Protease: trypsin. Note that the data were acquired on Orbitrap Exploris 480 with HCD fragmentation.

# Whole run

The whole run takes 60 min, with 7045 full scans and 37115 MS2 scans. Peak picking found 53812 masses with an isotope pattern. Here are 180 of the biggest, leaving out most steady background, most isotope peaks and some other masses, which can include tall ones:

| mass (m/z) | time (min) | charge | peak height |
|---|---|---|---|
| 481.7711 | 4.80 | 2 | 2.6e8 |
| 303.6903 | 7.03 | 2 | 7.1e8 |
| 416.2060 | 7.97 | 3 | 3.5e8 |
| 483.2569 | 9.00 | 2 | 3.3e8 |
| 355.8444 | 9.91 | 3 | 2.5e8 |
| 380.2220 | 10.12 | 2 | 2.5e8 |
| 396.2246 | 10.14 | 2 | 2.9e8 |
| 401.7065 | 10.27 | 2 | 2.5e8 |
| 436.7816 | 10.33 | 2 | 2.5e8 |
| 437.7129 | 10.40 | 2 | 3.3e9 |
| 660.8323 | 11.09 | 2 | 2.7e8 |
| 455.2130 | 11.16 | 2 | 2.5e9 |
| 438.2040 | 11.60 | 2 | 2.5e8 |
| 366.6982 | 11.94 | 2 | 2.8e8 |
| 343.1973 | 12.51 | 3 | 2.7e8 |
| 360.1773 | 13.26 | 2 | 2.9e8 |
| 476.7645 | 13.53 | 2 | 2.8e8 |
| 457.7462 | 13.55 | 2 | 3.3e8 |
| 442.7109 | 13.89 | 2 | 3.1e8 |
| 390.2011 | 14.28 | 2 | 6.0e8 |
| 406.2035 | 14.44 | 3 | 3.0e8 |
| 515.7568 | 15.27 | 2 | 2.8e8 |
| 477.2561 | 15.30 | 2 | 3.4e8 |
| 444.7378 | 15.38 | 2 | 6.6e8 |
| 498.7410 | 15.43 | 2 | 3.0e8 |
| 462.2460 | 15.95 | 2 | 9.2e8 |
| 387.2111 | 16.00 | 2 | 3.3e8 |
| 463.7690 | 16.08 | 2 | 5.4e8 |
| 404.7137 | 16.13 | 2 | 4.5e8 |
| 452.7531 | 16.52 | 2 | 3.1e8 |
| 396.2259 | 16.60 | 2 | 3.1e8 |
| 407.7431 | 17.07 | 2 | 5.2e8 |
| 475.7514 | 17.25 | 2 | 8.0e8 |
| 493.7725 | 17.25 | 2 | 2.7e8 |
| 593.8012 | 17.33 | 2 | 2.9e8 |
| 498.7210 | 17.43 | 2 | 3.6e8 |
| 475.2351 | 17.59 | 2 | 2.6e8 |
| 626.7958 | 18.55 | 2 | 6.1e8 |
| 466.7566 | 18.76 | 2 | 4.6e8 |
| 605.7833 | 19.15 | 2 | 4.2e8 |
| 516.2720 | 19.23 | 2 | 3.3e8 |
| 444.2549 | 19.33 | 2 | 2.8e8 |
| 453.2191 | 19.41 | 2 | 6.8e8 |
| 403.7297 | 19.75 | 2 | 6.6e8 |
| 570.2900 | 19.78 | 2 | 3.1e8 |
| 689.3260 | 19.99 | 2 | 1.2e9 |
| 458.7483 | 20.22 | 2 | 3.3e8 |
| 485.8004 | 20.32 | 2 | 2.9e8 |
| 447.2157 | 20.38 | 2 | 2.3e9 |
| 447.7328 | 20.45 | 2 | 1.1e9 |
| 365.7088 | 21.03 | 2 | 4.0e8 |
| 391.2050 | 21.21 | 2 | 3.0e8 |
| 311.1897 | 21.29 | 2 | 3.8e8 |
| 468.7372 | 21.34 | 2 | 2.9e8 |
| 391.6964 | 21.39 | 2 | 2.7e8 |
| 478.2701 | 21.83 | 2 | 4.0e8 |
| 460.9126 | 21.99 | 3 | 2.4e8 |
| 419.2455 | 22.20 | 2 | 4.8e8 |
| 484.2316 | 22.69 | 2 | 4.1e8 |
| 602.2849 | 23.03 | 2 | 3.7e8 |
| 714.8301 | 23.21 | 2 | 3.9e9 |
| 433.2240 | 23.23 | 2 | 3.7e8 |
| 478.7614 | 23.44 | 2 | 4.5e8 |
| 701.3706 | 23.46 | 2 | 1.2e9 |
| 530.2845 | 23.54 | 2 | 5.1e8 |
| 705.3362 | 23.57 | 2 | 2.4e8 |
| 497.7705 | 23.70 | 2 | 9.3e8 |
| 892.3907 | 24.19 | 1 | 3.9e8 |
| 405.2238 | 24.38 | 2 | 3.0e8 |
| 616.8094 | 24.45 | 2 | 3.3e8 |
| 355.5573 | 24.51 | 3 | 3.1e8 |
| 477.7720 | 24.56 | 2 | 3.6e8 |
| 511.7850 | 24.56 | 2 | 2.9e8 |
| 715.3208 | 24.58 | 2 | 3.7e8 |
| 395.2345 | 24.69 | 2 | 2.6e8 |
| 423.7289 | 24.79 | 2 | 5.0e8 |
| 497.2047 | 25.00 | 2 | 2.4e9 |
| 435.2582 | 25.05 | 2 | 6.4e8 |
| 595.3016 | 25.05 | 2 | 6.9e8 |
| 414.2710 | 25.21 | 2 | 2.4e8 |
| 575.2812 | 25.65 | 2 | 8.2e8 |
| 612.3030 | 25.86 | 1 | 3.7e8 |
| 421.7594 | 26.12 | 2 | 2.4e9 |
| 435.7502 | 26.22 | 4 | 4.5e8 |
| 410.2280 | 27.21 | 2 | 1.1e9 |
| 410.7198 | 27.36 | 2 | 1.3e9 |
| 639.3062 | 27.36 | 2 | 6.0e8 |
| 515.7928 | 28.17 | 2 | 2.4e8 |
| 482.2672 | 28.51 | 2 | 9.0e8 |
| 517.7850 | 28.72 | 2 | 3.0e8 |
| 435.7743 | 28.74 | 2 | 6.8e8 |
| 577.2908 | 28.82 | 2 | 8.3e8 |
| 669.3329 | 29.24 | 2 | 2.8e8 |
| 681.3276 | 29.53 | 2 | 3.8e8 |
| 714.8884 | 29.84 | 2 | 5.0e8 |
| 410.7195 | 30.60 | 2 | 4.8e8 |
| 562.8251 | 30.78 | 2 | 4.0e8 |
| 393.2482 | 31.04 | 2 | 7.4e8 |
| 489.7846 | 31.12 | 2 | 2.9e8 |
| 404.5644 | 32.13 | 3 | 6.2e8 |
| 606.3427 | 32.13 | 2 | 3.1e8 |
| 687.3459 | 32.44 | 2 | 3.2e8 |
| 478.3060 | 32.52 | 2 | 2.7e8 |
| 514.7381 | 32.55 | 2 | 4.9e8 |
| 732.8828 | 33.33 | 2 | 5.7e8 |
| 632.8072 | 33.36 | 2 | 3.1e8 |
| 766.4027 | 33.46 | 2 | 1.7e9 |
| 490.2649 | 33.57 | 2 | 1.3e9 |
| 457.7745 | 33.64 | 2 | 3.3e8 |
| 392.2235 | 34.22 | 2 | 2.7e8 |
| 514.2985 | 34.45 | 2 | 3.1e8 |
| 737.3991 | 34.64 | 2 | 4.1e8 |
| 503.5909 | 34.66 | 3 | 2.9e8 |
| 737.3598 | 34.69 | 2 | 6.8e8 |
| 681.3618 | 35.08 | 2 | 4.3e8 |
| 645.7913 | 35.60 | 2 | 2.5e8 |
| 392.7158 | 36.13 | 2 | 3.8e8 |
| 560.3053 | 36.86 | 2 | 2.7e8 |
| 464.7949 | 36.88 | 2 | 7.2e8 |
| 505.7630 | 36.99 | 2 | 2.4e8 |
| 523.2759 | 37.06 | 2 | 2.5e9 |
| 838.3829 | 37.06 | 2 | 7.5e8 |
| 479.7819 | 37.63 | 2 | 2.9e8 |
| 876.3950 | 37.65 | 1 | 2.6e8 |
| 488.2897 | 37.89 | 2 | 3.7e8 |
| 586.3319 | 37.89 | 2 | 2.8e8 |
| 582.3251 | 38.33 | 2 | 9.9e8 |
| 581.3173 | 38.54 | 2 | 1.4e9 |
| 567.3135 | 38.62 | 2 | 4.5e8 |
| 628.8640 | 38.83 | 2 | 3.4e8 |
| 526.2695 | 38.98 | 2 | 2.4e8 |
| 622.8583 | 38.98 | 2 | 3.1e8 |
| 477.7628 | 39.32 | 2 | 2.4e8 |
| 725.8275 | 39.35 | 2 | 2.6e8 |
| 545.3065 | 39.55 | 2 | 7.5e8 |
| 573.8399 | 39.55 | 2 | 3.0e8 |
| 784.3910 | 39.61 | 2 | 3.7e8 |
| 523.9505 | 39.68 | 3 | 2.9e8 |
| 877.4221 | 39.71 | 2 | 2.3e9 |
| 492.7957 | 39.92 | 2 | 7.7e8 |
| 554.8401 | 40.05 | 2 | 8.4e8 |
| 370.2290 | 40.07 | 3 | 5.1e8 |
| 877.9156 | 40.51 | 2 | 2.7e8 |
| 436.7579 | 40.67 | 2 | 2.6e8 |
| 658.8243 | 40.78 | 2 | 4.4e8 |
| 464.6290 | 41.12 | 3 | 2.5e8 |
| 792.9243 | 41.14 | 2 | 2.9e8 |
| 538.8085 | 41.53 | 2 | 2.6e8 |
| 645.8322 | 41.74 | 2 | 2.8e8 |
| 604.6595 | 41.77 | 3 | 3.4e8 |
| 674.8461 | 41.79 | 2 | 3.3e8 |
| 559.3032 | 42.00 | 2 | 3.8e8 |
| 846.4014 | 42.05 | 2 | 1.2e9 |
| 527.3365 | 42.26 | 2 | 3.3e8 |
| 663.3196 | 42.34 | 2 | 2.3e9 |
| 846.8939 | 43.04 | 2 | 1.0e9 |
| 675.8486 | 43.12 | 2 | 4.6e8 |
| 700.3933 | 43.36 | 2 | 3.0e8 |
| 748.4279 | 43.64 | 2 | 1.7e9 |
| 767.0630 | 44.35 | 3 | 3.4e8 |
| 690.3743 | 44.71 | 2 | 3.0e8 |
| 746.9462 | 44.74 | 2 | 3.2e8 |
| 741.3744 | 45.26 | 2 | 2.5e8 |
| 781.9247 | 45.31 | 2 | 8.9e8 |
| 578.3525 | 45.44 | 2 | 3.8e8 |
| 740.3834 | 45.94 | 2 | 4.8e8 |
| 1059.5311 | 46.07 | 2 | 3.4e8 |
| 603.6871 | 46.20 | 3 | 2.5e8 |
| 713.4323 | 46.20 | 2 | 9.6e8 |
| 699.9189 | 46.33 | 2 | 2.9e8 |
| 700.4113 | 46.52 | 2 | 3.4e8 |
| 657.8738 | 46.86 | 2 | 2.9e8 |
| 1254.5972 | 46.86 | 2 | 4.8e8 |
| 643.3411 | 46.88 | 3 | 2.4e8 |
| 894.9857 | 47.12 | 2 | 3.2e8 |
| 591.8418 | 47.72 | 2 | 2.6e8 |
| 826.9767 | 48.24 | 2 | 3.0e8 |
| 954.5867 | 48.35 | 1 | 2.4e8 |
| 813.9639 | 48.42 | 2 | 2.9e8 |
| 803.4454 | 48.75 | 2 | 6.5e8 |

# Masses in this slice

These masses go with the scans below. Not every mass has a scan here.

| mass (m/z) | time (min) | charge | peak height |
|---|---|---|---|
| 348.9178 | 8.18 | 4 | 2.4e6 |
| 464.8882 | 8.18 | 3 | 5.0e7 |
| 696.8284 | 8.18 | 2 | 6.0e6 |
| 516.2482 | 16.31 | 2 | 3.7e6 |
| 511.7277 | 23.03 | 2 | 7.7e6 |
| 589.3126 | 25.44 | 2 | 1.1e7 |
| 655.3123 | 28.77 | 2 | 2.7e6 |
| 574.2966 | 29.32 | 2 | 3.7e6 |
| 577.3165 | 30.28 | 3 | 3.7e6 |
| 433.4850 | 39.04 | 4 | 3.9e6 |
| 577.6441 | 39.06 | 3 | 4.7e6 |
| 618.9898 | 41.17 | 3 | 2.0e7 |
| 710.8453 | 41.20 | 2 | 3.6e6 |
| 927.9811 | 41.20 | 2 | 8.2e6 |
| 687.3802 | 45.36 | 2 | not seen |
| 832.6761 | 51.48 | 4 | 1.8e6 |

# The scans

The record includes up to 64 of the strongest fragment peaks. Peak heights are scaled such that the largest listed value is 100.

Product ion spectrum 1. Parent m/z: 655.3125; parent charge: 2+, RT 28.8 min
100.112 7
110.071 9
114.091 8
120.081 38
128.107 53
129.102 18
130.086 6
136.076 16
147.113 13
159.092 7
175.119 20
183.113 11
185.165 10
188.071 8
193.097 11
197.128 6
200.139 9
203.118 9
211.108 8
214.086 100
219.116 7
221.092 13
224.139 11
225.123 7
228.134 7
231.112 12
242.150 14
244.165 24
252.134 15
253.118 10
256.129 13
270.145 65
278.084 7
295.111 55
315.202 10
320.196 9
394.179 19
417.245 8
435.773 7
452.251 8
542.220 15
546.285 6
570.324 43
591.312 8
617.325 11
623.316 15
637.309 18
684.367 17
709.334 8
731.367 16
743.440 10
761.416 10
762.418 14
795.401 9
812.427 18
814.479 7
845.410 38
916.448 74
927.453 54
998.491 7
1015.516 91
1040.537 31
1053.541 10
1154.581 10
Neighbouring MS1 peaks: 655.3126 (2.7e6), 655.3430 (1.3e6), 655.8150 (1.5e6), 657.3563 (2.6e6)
Peak assignments:
ion	m/z
y9	1015.516
y8	916.448
b2	295.111
immonium F	120.081
y7	845.410
y1	175.119
b3	394.179
y6	731.367
prec-64^2	623.316
b2-64	231.112
y5	617.325
y3	417.245
y9-17	998.491
y4	546.285
Suggested sequence: FM(+15.99)VANNAELER
ID confidence: secure

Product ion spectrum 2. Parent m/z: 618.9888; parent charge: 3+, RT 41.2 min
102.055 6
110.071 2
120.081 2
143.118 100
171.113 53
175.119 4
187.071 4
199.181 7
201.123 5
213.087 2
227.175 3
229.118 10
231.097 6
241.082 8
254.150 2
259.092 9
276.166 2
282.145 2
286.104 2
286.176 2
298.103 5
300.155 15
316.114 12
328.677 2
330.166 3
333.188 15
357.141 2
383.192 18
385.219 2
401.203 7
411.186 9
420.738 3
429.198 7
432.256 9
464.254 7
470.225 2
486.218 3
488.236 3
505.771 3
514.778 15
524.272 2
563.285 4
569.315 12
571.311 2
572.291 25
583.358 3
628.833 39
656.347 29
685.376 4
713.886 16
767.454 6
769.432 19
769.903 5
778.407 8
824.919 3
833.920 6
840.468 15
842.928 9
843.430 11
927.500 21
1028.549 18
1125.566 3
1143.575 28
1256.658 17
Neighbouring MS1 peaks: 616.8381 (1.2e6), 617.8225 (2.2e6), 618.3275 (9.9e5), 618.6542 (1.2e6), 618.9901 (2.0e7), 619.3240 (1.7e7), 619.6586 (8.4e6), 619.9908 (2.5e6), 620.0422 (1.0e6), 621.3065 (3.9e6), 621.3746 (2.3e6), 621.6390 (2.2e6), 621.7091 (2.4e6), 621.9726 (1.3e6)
Peak assignments:
ion	m/z
a2	143.118
b2	171.113
y12^2	628.833
y6	656.347
y11	1143.575
y11^2	572.291
y9	927.500
y7	769.432
y10	1028.549
y12	1256.658
y14^2	713.886
b3	300.155
y8	840.468
y10^2	514.778
y3	333.188
int. EEG	316.114
y5	569.315
y16^2+i	843.430
int. VE	229.118
y4	432.256
int. EE	259.092
b4-18	411.186
y16^2	842.928
int. EE-18	241.082
y15^2	778.407
a4	401.203
b4	429.198
y9^2	464.254
int. IL-28	199.181
y16-18^2	833.920
immonium E	102.055
int. EE-28	231.097
int. LS	201.123
int. EEG-18	298.103
y1	175.119
y13^2	685.376
y11-18^2	563.285
int. EG	187.071
y8^2	420.738
int. IL	227.175
b5	486.218
y10-18^2	505.771
y11-18	1125.566
int. LDT	330.166
b3-18	282.145
y7^2	385.219
immonium H	110.071
y2	276.166
y6^2	328.677
Suggested sequence: AVEEGILDTSALSHVGTR
ID confidence: secure

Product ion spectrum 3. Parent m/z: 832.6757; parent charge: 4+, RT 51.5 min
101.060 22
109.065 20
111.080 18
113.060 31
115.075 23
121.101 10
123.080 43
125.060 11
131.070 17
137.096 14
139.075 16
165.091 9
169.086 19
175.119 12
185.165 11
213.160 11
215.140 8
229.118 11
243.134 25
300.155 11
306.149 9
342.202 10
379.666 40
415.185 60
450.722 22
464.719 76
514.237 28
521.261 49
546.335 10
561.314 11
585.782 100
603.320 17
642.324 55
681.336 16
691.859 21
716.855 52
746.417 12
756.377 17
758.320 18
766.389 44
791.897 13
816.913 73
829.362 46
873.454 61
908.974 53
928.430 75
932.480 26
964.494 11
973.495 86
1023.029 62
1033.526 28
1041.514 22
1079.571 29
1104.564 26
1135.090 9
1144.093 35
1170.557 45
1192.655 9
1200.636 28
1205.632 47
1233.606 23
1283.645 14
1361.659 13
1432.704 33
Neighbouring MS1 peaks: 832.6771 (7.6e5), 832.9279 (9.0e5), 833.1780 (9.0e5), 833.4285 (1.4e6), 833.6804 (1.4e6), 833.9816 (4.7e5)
Peak assignments:
ion	m/z
b11^2	585.782
y19^2	973.495
b9^2	464.719
b9	928.430
y16^2	816.913
y20^2	1023.029
y17^2	873.454
b8^2	415.185
b12^2	642.324
y18^2	908.974
y14^2	716.855
b10^2	521.261
b8	829.362
b11	1170.557
y15^2	766.389
b7^2	379.666
y22^2	1144.093
y14	1432.704
y21^2	1079.571
y10	1033.526
b5	514.237
y23^2	1200.636
y9	932.480
y11	1104.564
int. IE	243.134
y12	1233.606
b10	1041.514
b13^2	691.859
b7	758.320
b14^2	756.377
y13^2	681.336
b12	1283.645
y13	1361.659
b15^2	791.897
y1	175.119
y7	746.417
int. VEA	300.155
int. VE	229.118
int. VI	213.160
y19-18^2	964.494
int. VI-28	185.165
int. VIE	342.202
y5	546.335
b6^2	306.149
y22-18^2	1135.090
int. LT	215.140
Suggested sequence: RGDNAPM(+15.99)AVIELVEALTVAQEATGEAEAATKR
ID confidence: secure

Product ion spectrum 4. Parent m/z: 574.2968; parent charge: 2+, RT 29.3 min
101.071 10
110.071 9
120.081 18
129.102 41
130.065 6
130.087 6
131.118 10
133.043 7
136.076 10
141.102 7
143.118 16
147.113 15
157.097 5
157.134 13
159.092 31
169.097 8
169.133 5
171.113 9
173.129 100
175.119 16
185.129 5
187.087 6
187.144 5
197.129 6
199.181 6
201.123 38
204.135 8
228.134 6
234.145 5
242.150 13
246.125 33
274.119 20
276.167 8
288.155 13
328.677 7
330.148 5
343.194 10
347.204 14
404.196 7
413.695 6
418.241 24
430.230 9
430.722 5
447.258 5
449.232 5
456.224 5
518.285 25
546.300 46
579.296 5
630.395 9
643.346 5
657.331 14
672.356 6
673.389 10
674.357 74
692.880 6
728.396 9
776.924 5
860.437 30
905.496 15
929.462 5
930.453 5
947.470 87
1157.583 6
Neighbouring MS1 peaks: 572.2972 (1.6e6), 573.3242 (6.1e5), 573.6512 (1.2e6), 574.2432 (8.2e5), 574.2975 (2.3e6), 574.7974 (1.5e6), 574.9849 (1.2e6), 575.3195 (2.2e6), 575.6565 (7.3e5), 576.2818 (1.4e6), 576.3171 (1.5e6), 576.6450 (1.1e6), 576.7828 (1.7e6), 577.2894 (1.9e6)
Peak assignments:
ion	m/z
a2	173.129
y8	947.470
y6	674.357
y5	546.300
b2	201.123
int. SW-28	246.125
immonium W	159.092
y7	860.437
y4	418.241
int. SW	274.119
y1	175.119
y3	347.204
y6-17	657.331
b3	288.155
immonium Q	101.071
y2	276.167
y6-18^2	328.677
b4-18	456.224
y8-18	929.462
y7^2	430.722
Suggested sequence: SLSWQQAATR
ID confidence: secure

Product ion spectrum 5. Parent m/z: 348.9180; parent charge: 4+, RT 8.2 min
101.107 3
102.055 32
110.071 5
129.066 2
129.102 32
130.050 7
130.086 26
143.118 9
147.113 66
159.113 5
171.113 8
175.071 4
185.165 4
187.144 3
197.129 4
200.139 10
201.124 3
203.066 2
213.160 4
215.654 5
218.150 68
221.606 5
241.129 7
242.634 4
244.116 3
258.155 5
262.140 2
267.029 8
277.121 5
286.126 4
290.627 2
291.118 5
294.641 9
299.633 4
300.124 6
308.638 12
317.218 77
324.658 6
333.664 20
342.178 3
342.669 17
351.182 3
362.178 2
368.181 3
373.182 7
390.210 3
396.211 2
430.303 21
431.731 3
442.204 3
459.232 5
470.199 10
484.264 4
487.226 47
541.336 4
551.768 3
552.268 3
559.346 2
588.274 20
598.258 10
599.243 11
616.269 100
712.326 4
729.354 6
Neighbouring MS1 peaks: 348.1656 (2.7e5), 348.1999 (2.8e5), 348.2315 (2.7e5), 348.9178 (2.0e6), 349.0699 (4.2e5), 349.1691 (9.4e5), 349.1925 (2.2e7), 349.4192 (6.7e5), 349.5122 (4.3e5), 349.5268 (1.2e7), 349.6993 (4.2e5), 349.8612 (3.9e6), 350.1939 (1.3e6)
Peak assignments:
ion	m/z
y1	147.113
y1-18	129.102
immonium E	102.055
y1-17	130.086
immonium H	110.071
a2	175.071
y10-17^2+i	552.268
immonium K	101.107
y8^2	431.731
y10-17^2	551.768
y2	262.140
y7^2	396.211
b2	203.066
Suggested sequence: DSAQEAGHHVVDK
ID confidence: probable
Looks chimeric with: TRDNEIVAK [z=3] - y2 218.150, b2 258.155, y3 317.218, b3 373.182, y4 430.303, b4 487.226, y5 559.346, b5 616.269, b6 729.354

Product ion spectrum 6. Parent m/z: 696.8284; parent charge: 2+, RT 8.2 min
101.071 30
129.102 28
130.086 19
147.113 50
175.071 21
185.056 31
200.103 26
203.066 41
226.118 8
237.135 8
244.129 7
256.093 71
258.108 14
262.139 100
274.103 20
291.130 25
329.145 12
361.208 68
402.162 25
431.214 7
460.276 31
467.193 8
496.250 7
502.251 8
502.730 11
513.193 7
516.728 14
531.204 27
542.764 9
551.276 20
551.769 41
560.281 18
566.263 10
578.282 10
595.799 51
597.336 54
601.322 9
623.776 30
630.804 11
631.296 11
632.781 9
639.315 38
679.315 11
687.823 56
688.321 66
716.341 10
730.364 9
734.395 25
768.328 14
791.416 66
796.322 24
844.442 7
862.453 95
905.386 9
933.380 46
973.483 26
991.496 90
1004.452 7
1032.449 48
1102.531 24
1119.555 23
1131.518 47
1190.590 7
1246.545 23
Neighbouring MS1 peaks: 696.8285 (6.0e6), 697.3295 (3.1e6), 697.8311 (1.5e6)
The same neutral mass as scan 5, at another charge and at about the same time. The peaks in common include that scan's b2, y1 and y2.
Peak assignments:
ion	m/z
y2	262.139
y8	862.453
y9	991.496
b3-18	256.093
y3	361.208
y7	791.416
prec-17^2	688.321
prec-18^2	687.823
y5	597.336
y11^2	595.799
y1	147.113
b10	1032.449
b11	1131.518
b9	933.380
y10-17^2	551.769
b2	203.066
y12^2	639.315
b2-18	185.056
y4	460.276
b12^2	623.776
immonium Q	101.071
y1-18	129.102
b5	531.204
int. AQ	200.103
y9-18	973.483
b4	402.162
y6	734.395
b8	796.322
y10-17	1102.531
y10	1119.555
b12	1246.545
a2	175.071
y10-18^2	551.276
b3	274.103
y1-17	130.086
y10^2	560.281
b10^2	516.728
a8	768.328
int. QE	258.108
int. AQE	329.145
y12-17^2	630.804
b11^2	566.263
a9	905.386
b9^2	467.193
int. HV	237.135
y2-18	244.129
b5-18	513.193
a10	1004.452
int. GHHV	431.214
y9^2	496.250
y8-18	844.442
y11	1190.590
Suggested sequence: DSAQEAGHHVVDK
ID confidence: secure

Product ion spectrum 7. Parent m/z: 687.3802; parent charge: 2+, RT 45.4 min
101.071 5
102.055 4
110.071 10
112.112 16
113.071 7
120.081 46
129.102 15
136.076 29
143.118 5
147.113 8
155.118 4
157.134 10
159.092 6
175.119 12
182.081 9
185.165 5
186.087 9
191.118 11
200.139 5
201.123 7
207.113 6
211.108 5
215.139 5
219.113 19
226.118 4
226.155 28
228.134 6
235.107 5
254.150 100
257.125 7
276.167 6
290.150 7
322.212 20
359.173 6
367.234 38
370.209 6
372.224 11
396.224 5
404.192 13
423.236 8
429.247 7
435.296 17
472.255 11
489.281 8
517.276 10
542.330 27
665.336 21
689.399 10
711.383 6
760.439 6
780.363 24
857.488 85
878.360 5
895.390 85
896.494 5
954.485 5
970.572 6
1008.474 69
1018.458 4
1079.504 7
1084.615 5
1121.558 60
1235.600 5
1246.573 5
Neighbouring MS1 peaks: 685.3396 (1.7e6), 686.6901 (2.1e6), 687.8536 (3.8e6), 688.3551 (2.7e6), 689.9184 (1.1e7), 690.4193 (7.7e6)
Peak assignments:
ion	m/z
y8	857.488
immonium F	120.081
y5	542.330
b2	219.113
y1-18	129.102
b4	404.192
a2	191.118
y6	689.399
b5	517.276
a5	489.281
y1	147.113
int. AAN	257.125
y8^2	429.247
b3	290.150
y7	760.439
y9	970.572
int. AANL	370.209
y10	1084.615
int. ANLP	396.224
Suggested sequence: FAANLPAFPANLK
ID confidence: secure

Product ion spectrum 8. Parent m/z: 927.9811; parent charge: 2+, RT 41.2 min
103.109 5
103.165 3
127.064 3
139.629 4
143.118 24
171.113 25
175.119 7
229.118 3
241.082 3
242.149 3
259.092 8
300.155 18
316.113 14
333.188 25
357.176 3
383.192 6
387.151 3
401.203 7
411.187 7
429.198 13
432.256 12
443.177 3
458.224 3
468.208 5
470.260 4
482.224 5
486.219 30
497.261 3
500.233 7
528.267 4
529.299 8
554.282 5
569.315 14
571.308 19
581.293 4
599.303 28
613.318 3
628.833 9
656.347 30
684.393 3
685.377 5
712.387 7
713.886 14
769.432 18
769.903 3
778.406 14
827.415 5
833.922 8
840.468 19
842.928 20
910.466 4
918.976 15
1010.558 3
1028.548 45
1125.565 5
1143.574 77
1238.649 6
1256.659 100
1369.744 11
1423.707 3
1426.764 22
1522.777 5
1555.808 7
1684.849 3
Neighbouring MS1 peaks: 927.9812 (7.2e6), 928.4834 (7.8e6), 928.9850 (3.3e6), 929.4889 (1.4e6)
The same neutral mass as scan 2, at another charge and at about the same time. Recurring here: scan 2's y10, y11, y12, y12^2, y13^2, y14^2, y15^2 and y16^2.
Peak assignments:
ion	m/z
y12	1256.659
y11	1143.574
y10	1028.548
y6	656.347
b5	486.219
b6	599.303
y3	333.188
b2	171.113
a2	143.118
y14	1426.764
y16^2	842.928
y8	840.468
a6	571.308
b3	300.155
y7	769.432
prec-18^2	918.976
y14^2	713.886
y15^2	778.406
int. EEG	316.113
y5	569.315
b4	429.198
y4	432.256
y13	1369.744
y12^2	628.833
int. EE	259.092
y16-18^2	833.922
y1	175.119
y15	1555.808
a4	401.203
b4-18	411.187
b7	712.387
y12-18	1238.649
b15	1522.777
b8	827.415
y13^2	685.377
b5-18	468.208
y11-18	1125.565
b6-18	581.293
int. EE-18	241.082
y16	1684.849
int. VE	229.118
a5	458.224
a7	684.393
b14	1423.707
Suggested sequence: AVEEGILDTSALSHVGTR
ID confidence: secure

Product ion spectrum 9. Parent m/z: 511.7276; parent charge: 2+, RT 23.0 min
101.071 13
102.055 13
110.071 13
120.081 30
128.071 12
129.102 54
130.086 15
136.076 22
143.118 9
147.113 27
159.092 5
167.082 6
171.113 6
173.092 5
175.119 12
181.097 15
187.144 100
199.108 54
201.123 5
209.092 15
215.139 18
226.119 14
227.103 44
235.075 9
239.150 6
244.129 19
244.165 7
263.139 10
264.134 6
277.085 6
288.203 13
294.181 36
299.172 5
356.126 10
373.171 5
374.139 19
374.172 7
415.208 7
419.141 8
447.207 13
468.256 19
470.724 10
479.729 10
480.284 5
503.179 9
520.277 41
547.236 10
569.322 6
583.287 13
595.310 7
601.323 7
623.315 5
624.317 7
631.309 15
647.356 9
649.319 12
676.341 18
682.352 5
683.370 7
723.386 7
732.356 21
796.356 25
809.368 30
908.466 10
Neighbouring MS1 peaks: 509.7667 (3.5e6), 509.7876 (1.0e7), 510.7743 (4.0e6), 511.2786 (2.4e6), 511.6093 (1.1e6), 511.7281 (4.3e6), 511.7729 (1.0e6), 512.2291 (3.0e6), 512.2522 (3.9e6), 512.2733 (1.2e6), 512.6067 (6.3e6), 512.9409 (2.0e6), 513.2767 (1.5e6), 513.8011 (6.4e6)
Peak assignments:
ion	m/z
a2	199.108
y1-18	129.102
b2	227.103
y4	520.277
y2	294.181
immonium F	120.081
y1	147.113
y6	796.356
y6-64	732.356
b3	374.139
y1-17	130.086
y5-18	631.309
b2-18	209.092
immonium E	102.055
y5	649.319
a1	128.071
b3-18	356.126
prec-64^2	479.729
b4	503.179
int. PEF	374.172
Suggested sequence: (+26.02)-EAM(+15.99)EPEFK
ID confidence: favoured

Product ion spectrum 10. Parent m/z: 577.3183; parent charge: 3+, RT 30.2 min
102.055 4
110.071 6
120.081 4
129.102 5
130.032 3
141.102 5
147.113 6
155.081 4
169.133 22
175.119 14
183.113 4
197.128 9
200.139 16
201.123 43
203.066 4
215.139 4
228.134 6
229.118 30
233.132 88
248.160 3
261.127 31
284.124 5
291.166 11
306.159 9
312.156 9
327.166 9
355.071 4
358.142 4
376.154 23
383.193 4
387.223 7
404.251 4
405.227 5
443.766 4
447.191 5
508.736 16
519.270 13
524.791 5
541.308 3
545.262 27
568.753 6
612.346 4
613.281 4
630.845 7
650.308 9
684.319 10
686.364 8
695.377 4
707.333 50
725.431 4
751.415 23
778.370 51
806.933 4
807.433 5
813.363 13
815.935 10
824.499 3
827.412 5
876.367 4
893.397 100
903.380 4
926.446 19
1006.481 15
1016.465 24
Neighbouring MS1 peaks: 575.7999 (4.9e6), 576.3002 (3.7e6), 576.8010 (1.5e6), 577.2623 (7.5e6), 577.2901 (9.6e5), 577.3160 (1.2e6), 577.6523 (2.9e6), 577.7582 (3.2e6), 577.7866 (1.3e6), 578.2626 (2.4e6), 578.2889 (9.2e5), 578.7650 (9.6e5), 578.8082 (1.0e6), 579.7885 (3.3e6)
Peak assignments:
ion	m/z
a2	201.123
b2	229.118
y14^2	751.415
y3	291.166
y15^2	815.935
y13-17^2	686.364
y12^2	630.845
y4-17	387.223
immonium H	110.071
y1	147.113
y15-18^2+i	807.433
y1-18	129.102
y6	612.346
y7	725.431
immonium E	102.055
y4	404.251
y15-18^2	806.933
y8	824.499
y5	541.308
Suggested sequence: VELQNGHQVLAHISGK
ID confidence: secure
Looks chimeric with: M(+15.99)LDAGMNVMR [z=2] - y1 175.119, b2 261.127, y2 306.159, b3 376.154, y3 405.227, b4 447.191, y4 519.270, y5 650.308, y6 707.333, y7 778.370, y8 893.397, y9 1006.481

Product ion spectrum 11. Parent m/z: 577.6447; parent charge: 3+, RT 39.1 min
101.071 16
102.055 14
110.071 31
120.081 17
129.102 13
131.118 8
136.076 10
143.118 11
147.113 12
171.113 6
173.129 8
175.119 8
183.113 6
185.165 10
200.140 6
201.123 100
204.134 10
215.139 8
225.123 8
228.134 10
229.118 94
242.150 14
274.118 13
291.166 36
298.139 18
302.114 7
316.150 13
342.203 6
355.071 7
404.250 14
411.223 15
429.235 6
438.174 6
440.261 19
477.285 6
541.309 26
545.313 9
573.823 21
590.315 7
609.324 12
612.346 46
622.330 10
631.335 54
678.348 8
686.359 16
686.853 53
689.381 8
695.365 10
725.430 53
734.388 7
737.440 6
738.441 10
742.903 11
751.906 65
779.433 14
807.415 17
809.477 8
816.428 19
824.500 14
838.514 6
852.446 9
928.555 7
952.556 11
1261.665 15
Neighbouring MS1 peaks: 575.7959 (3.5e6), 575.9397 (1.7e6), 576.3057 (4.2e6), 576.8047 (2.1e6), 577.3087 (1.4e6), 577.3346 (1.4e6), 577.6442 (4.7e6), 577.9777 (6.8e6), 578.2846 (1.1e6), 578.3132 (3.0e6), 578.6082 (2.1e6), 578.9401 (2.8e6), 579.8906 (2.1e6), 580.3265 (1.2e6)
Relative to scan 10, the neutral mass is about 0.98 Da heavier. The peaks in common include that scan's b2, y1, y3, y4, y5, y6, y7 and y8. Shifted by that mass, divided by the ion's charge: that scan's y12^2 to 631.335, y14^2 to 751.906, y15^2 to 816.428.
Peak assignments:
ion	m/z
a2	201.123
b2	229.118
y14^2	751.906
y12^2	631.335
y13-17^2	686.853
y7	725.430
y6	612.346
y3	291.166
immonium H	110.071
y5	541.309
y11^2	573.823
y15^2	816.428
y15-18^2	807.415
immonium Q	101.071
y13-18^2	686.359
y12	1261.665
y4	404.250
immonium E	102.055
int. LQ	242.150
y8	824.500
y1-18	129.102
y1	147.113
y9	952.556
y14-18^2	742.903
y2	204.134
y12-18^2	622.330
y13^2	695.365
int. QV	228.134
y10^2	545.313
int. QN(+0.98)GH	438.174
int. QV-28	200.140
b3	342.203
Suggested sequence: VELQN(+0.98)GHQVLAHISGK
ID confidence: secure

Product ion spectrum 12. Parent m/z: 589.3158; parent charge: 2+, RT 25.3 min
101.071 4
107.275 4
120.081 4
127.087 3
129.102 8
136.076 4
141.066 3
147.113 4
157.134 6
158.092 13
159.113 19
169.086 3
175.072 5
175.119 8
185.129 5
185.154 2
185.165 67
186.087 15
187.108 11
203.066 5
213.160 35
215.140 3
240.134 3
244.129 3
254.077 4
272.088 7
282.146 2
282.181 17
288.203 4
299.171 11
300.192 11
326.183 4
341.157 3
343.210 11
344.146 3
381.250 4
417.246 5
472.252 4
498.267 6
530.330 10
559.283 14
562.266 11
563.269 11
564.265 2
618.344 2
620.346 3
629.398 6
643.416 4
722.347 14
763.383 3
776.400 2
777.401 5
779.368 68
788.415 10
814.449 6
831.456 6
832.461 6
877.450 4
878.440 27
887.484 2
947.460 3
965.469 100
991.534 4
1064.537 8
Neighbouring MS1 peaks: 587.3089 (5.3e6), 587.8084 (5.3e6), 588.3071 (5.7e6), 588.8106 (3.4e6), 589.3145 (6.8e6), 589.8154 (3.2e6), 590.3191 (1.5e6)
Peak assignments:
ion	m/z
y9	965.469
y7	779.368
a2	185.165
b2	213.160
y8	878.440
int. VS-28	159.113
b3-18	282.181
y6	722.347
y5	559.283
y1-17	158.092
y3	343.210
int. VS	187.108
b3	300.192
y10	1064.537
y1	175.119
immonium Y	136.076
y3-17	326.183
b4-18	381.250
y4	472.252
int. SVG	244.129
y9-18	947.460
Suggested sequence: IVSVGYSEPAR
ID confidence: secure
Looks chimeric with: NALTTLPM(+15.99)GGGK [z=2] - y1 147.113, b2 186.087, b3 299.171, y6 562.266, y8 776.400, y9 877.450

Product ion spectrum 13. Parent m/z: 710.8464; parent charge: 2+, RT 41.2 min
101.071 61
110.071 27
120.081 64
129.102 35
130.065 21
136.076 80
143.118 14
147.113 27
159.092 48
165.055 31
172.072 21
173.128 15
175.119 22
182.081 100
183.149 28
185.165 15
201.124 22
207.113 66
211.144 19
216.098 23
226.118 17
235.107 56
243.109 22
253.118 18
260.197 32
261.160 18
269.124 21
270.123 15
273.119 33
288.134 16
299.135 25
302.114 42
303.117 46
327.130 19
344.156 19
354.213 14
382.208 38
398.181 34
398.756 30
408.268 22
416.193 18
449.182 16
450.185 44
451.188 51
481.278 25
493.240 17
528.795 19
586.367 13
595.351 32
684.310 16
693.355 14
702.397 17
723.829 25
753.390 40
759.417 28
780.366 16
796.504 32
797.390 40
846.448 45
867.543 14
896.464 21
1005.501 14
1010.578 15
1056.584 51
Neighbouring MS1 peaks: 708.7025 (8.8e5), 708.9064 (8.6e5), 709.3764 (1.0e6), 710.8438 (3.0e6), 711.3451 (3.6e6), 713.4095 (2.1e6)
Peak assignments:
ion	m/z
y1	182.081
immonium Y	136.076
immonium Q	101.071
y2-18	235.107
immonium W	159.092
b7	797.390
int. PGNI	382.208
b3-18	398.181
int. TNG	273.119
int. PGNIV	481.278
int. NGA	243.109
b8	896.464
int. PGN	269.124
int. TNGA	344.156
b3	416.193
y2	253.118
b2	288.134
b7-17	780.366
b6	684.310
b2-18	270.123
y10	1005.501
Suggested sequence: WTQPGNIVTNGAY
ID confidence: secure

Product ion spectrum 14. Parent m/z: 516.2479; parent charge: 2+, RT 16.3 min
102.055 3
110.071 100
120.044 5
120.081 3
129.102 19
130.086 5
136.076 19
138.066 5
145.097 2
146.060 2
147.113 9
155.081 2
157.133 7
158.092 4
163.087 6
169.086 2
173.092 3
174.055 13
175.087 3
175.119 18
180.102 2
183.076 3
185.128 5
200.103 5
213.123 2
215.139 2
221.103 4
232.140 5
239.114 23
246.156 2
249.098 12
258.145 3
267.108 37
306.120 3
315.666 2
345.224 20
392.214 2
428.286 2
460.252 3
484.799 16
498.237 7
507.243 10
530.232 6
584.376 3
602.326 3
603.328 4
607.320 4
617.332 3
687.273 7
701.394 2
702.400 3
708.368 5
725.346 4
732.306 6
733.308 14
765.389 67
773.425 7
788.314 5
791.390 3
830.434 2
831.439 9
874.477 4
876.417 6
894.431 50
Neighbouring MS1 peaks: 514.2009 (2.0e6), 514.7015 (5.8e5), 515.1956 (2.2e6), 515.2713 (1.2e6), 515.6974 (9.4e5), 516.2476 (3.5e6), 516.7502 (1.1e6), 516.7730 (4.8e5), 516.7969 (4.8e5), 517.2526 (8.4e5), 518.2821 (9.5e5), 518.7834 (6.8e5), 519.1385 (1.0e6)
Peak assignments:
ion	m/z
immonium H	110.071
y7	765.389
y8	894.431
b2	267.108
a2	239.114
y3	345.224
y1	175.119
b2-18	249.098
prec-18^2	507.243
b6	687.273
y8-18	876.417
y6	708.368
y5	607.320
y1-17	158.092
b3-18	306.120
immonium F	120.081
y4	460.252
y2	246.156
Suggested sequence: HQ(+0.98)GTFDVAR
ID confidence: secure

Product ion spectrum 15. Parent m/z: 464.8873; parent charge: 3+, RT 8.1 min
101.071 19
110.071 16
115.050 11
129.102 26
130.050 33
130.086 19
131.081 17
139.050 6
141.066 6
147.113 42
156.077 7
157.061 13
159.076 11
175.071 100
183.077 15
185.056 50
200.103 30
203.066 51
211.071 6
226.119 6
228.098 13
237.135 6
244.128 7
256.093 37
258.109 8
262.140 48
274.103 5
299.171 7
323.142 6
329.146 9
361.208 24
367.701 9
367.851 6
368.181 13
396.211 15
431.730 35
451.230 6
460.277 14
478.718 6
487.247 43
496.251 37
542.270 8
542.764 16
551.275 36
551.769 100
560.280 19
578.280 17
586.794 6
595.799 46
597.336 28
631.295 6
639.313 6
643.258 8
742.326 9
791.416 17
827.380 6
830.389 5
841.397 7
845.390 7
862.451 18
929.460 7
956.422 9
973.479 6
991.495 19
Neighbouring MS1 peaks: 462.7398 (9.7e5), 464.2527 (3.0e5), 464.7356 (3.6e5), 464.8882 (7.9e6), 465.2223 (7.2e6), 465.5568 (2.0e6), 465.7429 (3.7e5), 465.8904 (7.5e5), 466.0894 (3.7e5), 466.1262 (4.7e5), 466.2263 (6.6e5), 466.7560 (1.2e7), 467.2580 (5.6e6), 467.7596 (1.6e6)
The same neutral mass as scan 6, at another charge and at about the same time. Recurring here: that scan's y5, y7, y8, y9, y9^2, y10^2, y11^2 and y12^2.
Peak assignments:
ion	m/z
y10-17^2	551.769
a2	175.071
b2	203.066
b2-18	185.056
y2	262.140
y11^2	595.799
y9-18^2	487.247
y1	147.113
y9^2	496.251
b3-18	256.093
y10-18^2	551.275
y8^2	431.730
int. AQ	200.103
y5	597.336
y1-18	129.102
y3	361.208
y1-17	130.086
immonium Q	101.071
y10^2	560.280
y9	991.495
y8	862.451
y7	791.416
int. SA-28	131.081
immonium H	110.071
y7^2	396.211
y4	460.277
int. SA	159.076
int. AQE	329.146
y6^2	367.701
int. QE	258.109
y5^2	299.171
y2-18	244.128
y12^2	639.313
y9-18	973.479
y11-18^2	586.794
int. HVVD	451.230
int. HV	237.135
int. SA-18	141.066
b3	274.103
Suggested sequence: DSAQEAGHHVVDK
ID confidence: secure

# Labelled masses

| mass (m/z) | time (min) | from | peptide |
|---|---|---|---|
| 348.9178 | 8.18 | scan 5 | DSAQEAGHHVVDK |
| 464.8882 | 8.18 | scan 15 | DSAQEAGHHVVDK |
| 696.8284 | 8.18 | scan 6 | DSAQEAGHHVVDK |
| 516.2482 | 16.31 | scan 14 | HQ(+0.98)GTFDVAR |
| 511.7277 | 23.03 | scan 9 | (+26.02)-EAM(+15.99)EPEFK (uncertain) |
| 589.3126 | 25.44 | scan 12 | IVSVGYSEPAR |
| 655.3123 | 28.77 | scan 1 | FM(+15.99)VANNAELER |
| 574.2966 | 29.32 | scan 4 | SLSWQQAATR |
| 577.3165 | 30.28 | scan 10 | VELQNGHQVLAHISGK |
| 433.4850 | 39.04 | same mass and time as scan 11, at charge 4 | VELQN(+0.98)GHQVLAHISGK |
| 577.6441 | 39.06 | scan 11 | VELQN(+0.98)GHQVLAHISGK |
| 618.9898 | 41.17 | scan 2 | AVEEGILDTSALSHVGTR |
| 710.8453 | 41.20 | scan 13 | WTQPGNIVTNGAY |
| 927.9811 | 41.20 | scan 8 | AVEEGILDTSALSHVGTR |
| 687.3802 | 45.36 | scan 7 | FAANLPAFPANLK |
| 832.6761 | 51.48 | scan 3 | RGDNAPM(+15.99)AVIELVEALTVAQEATGEAEAATKR |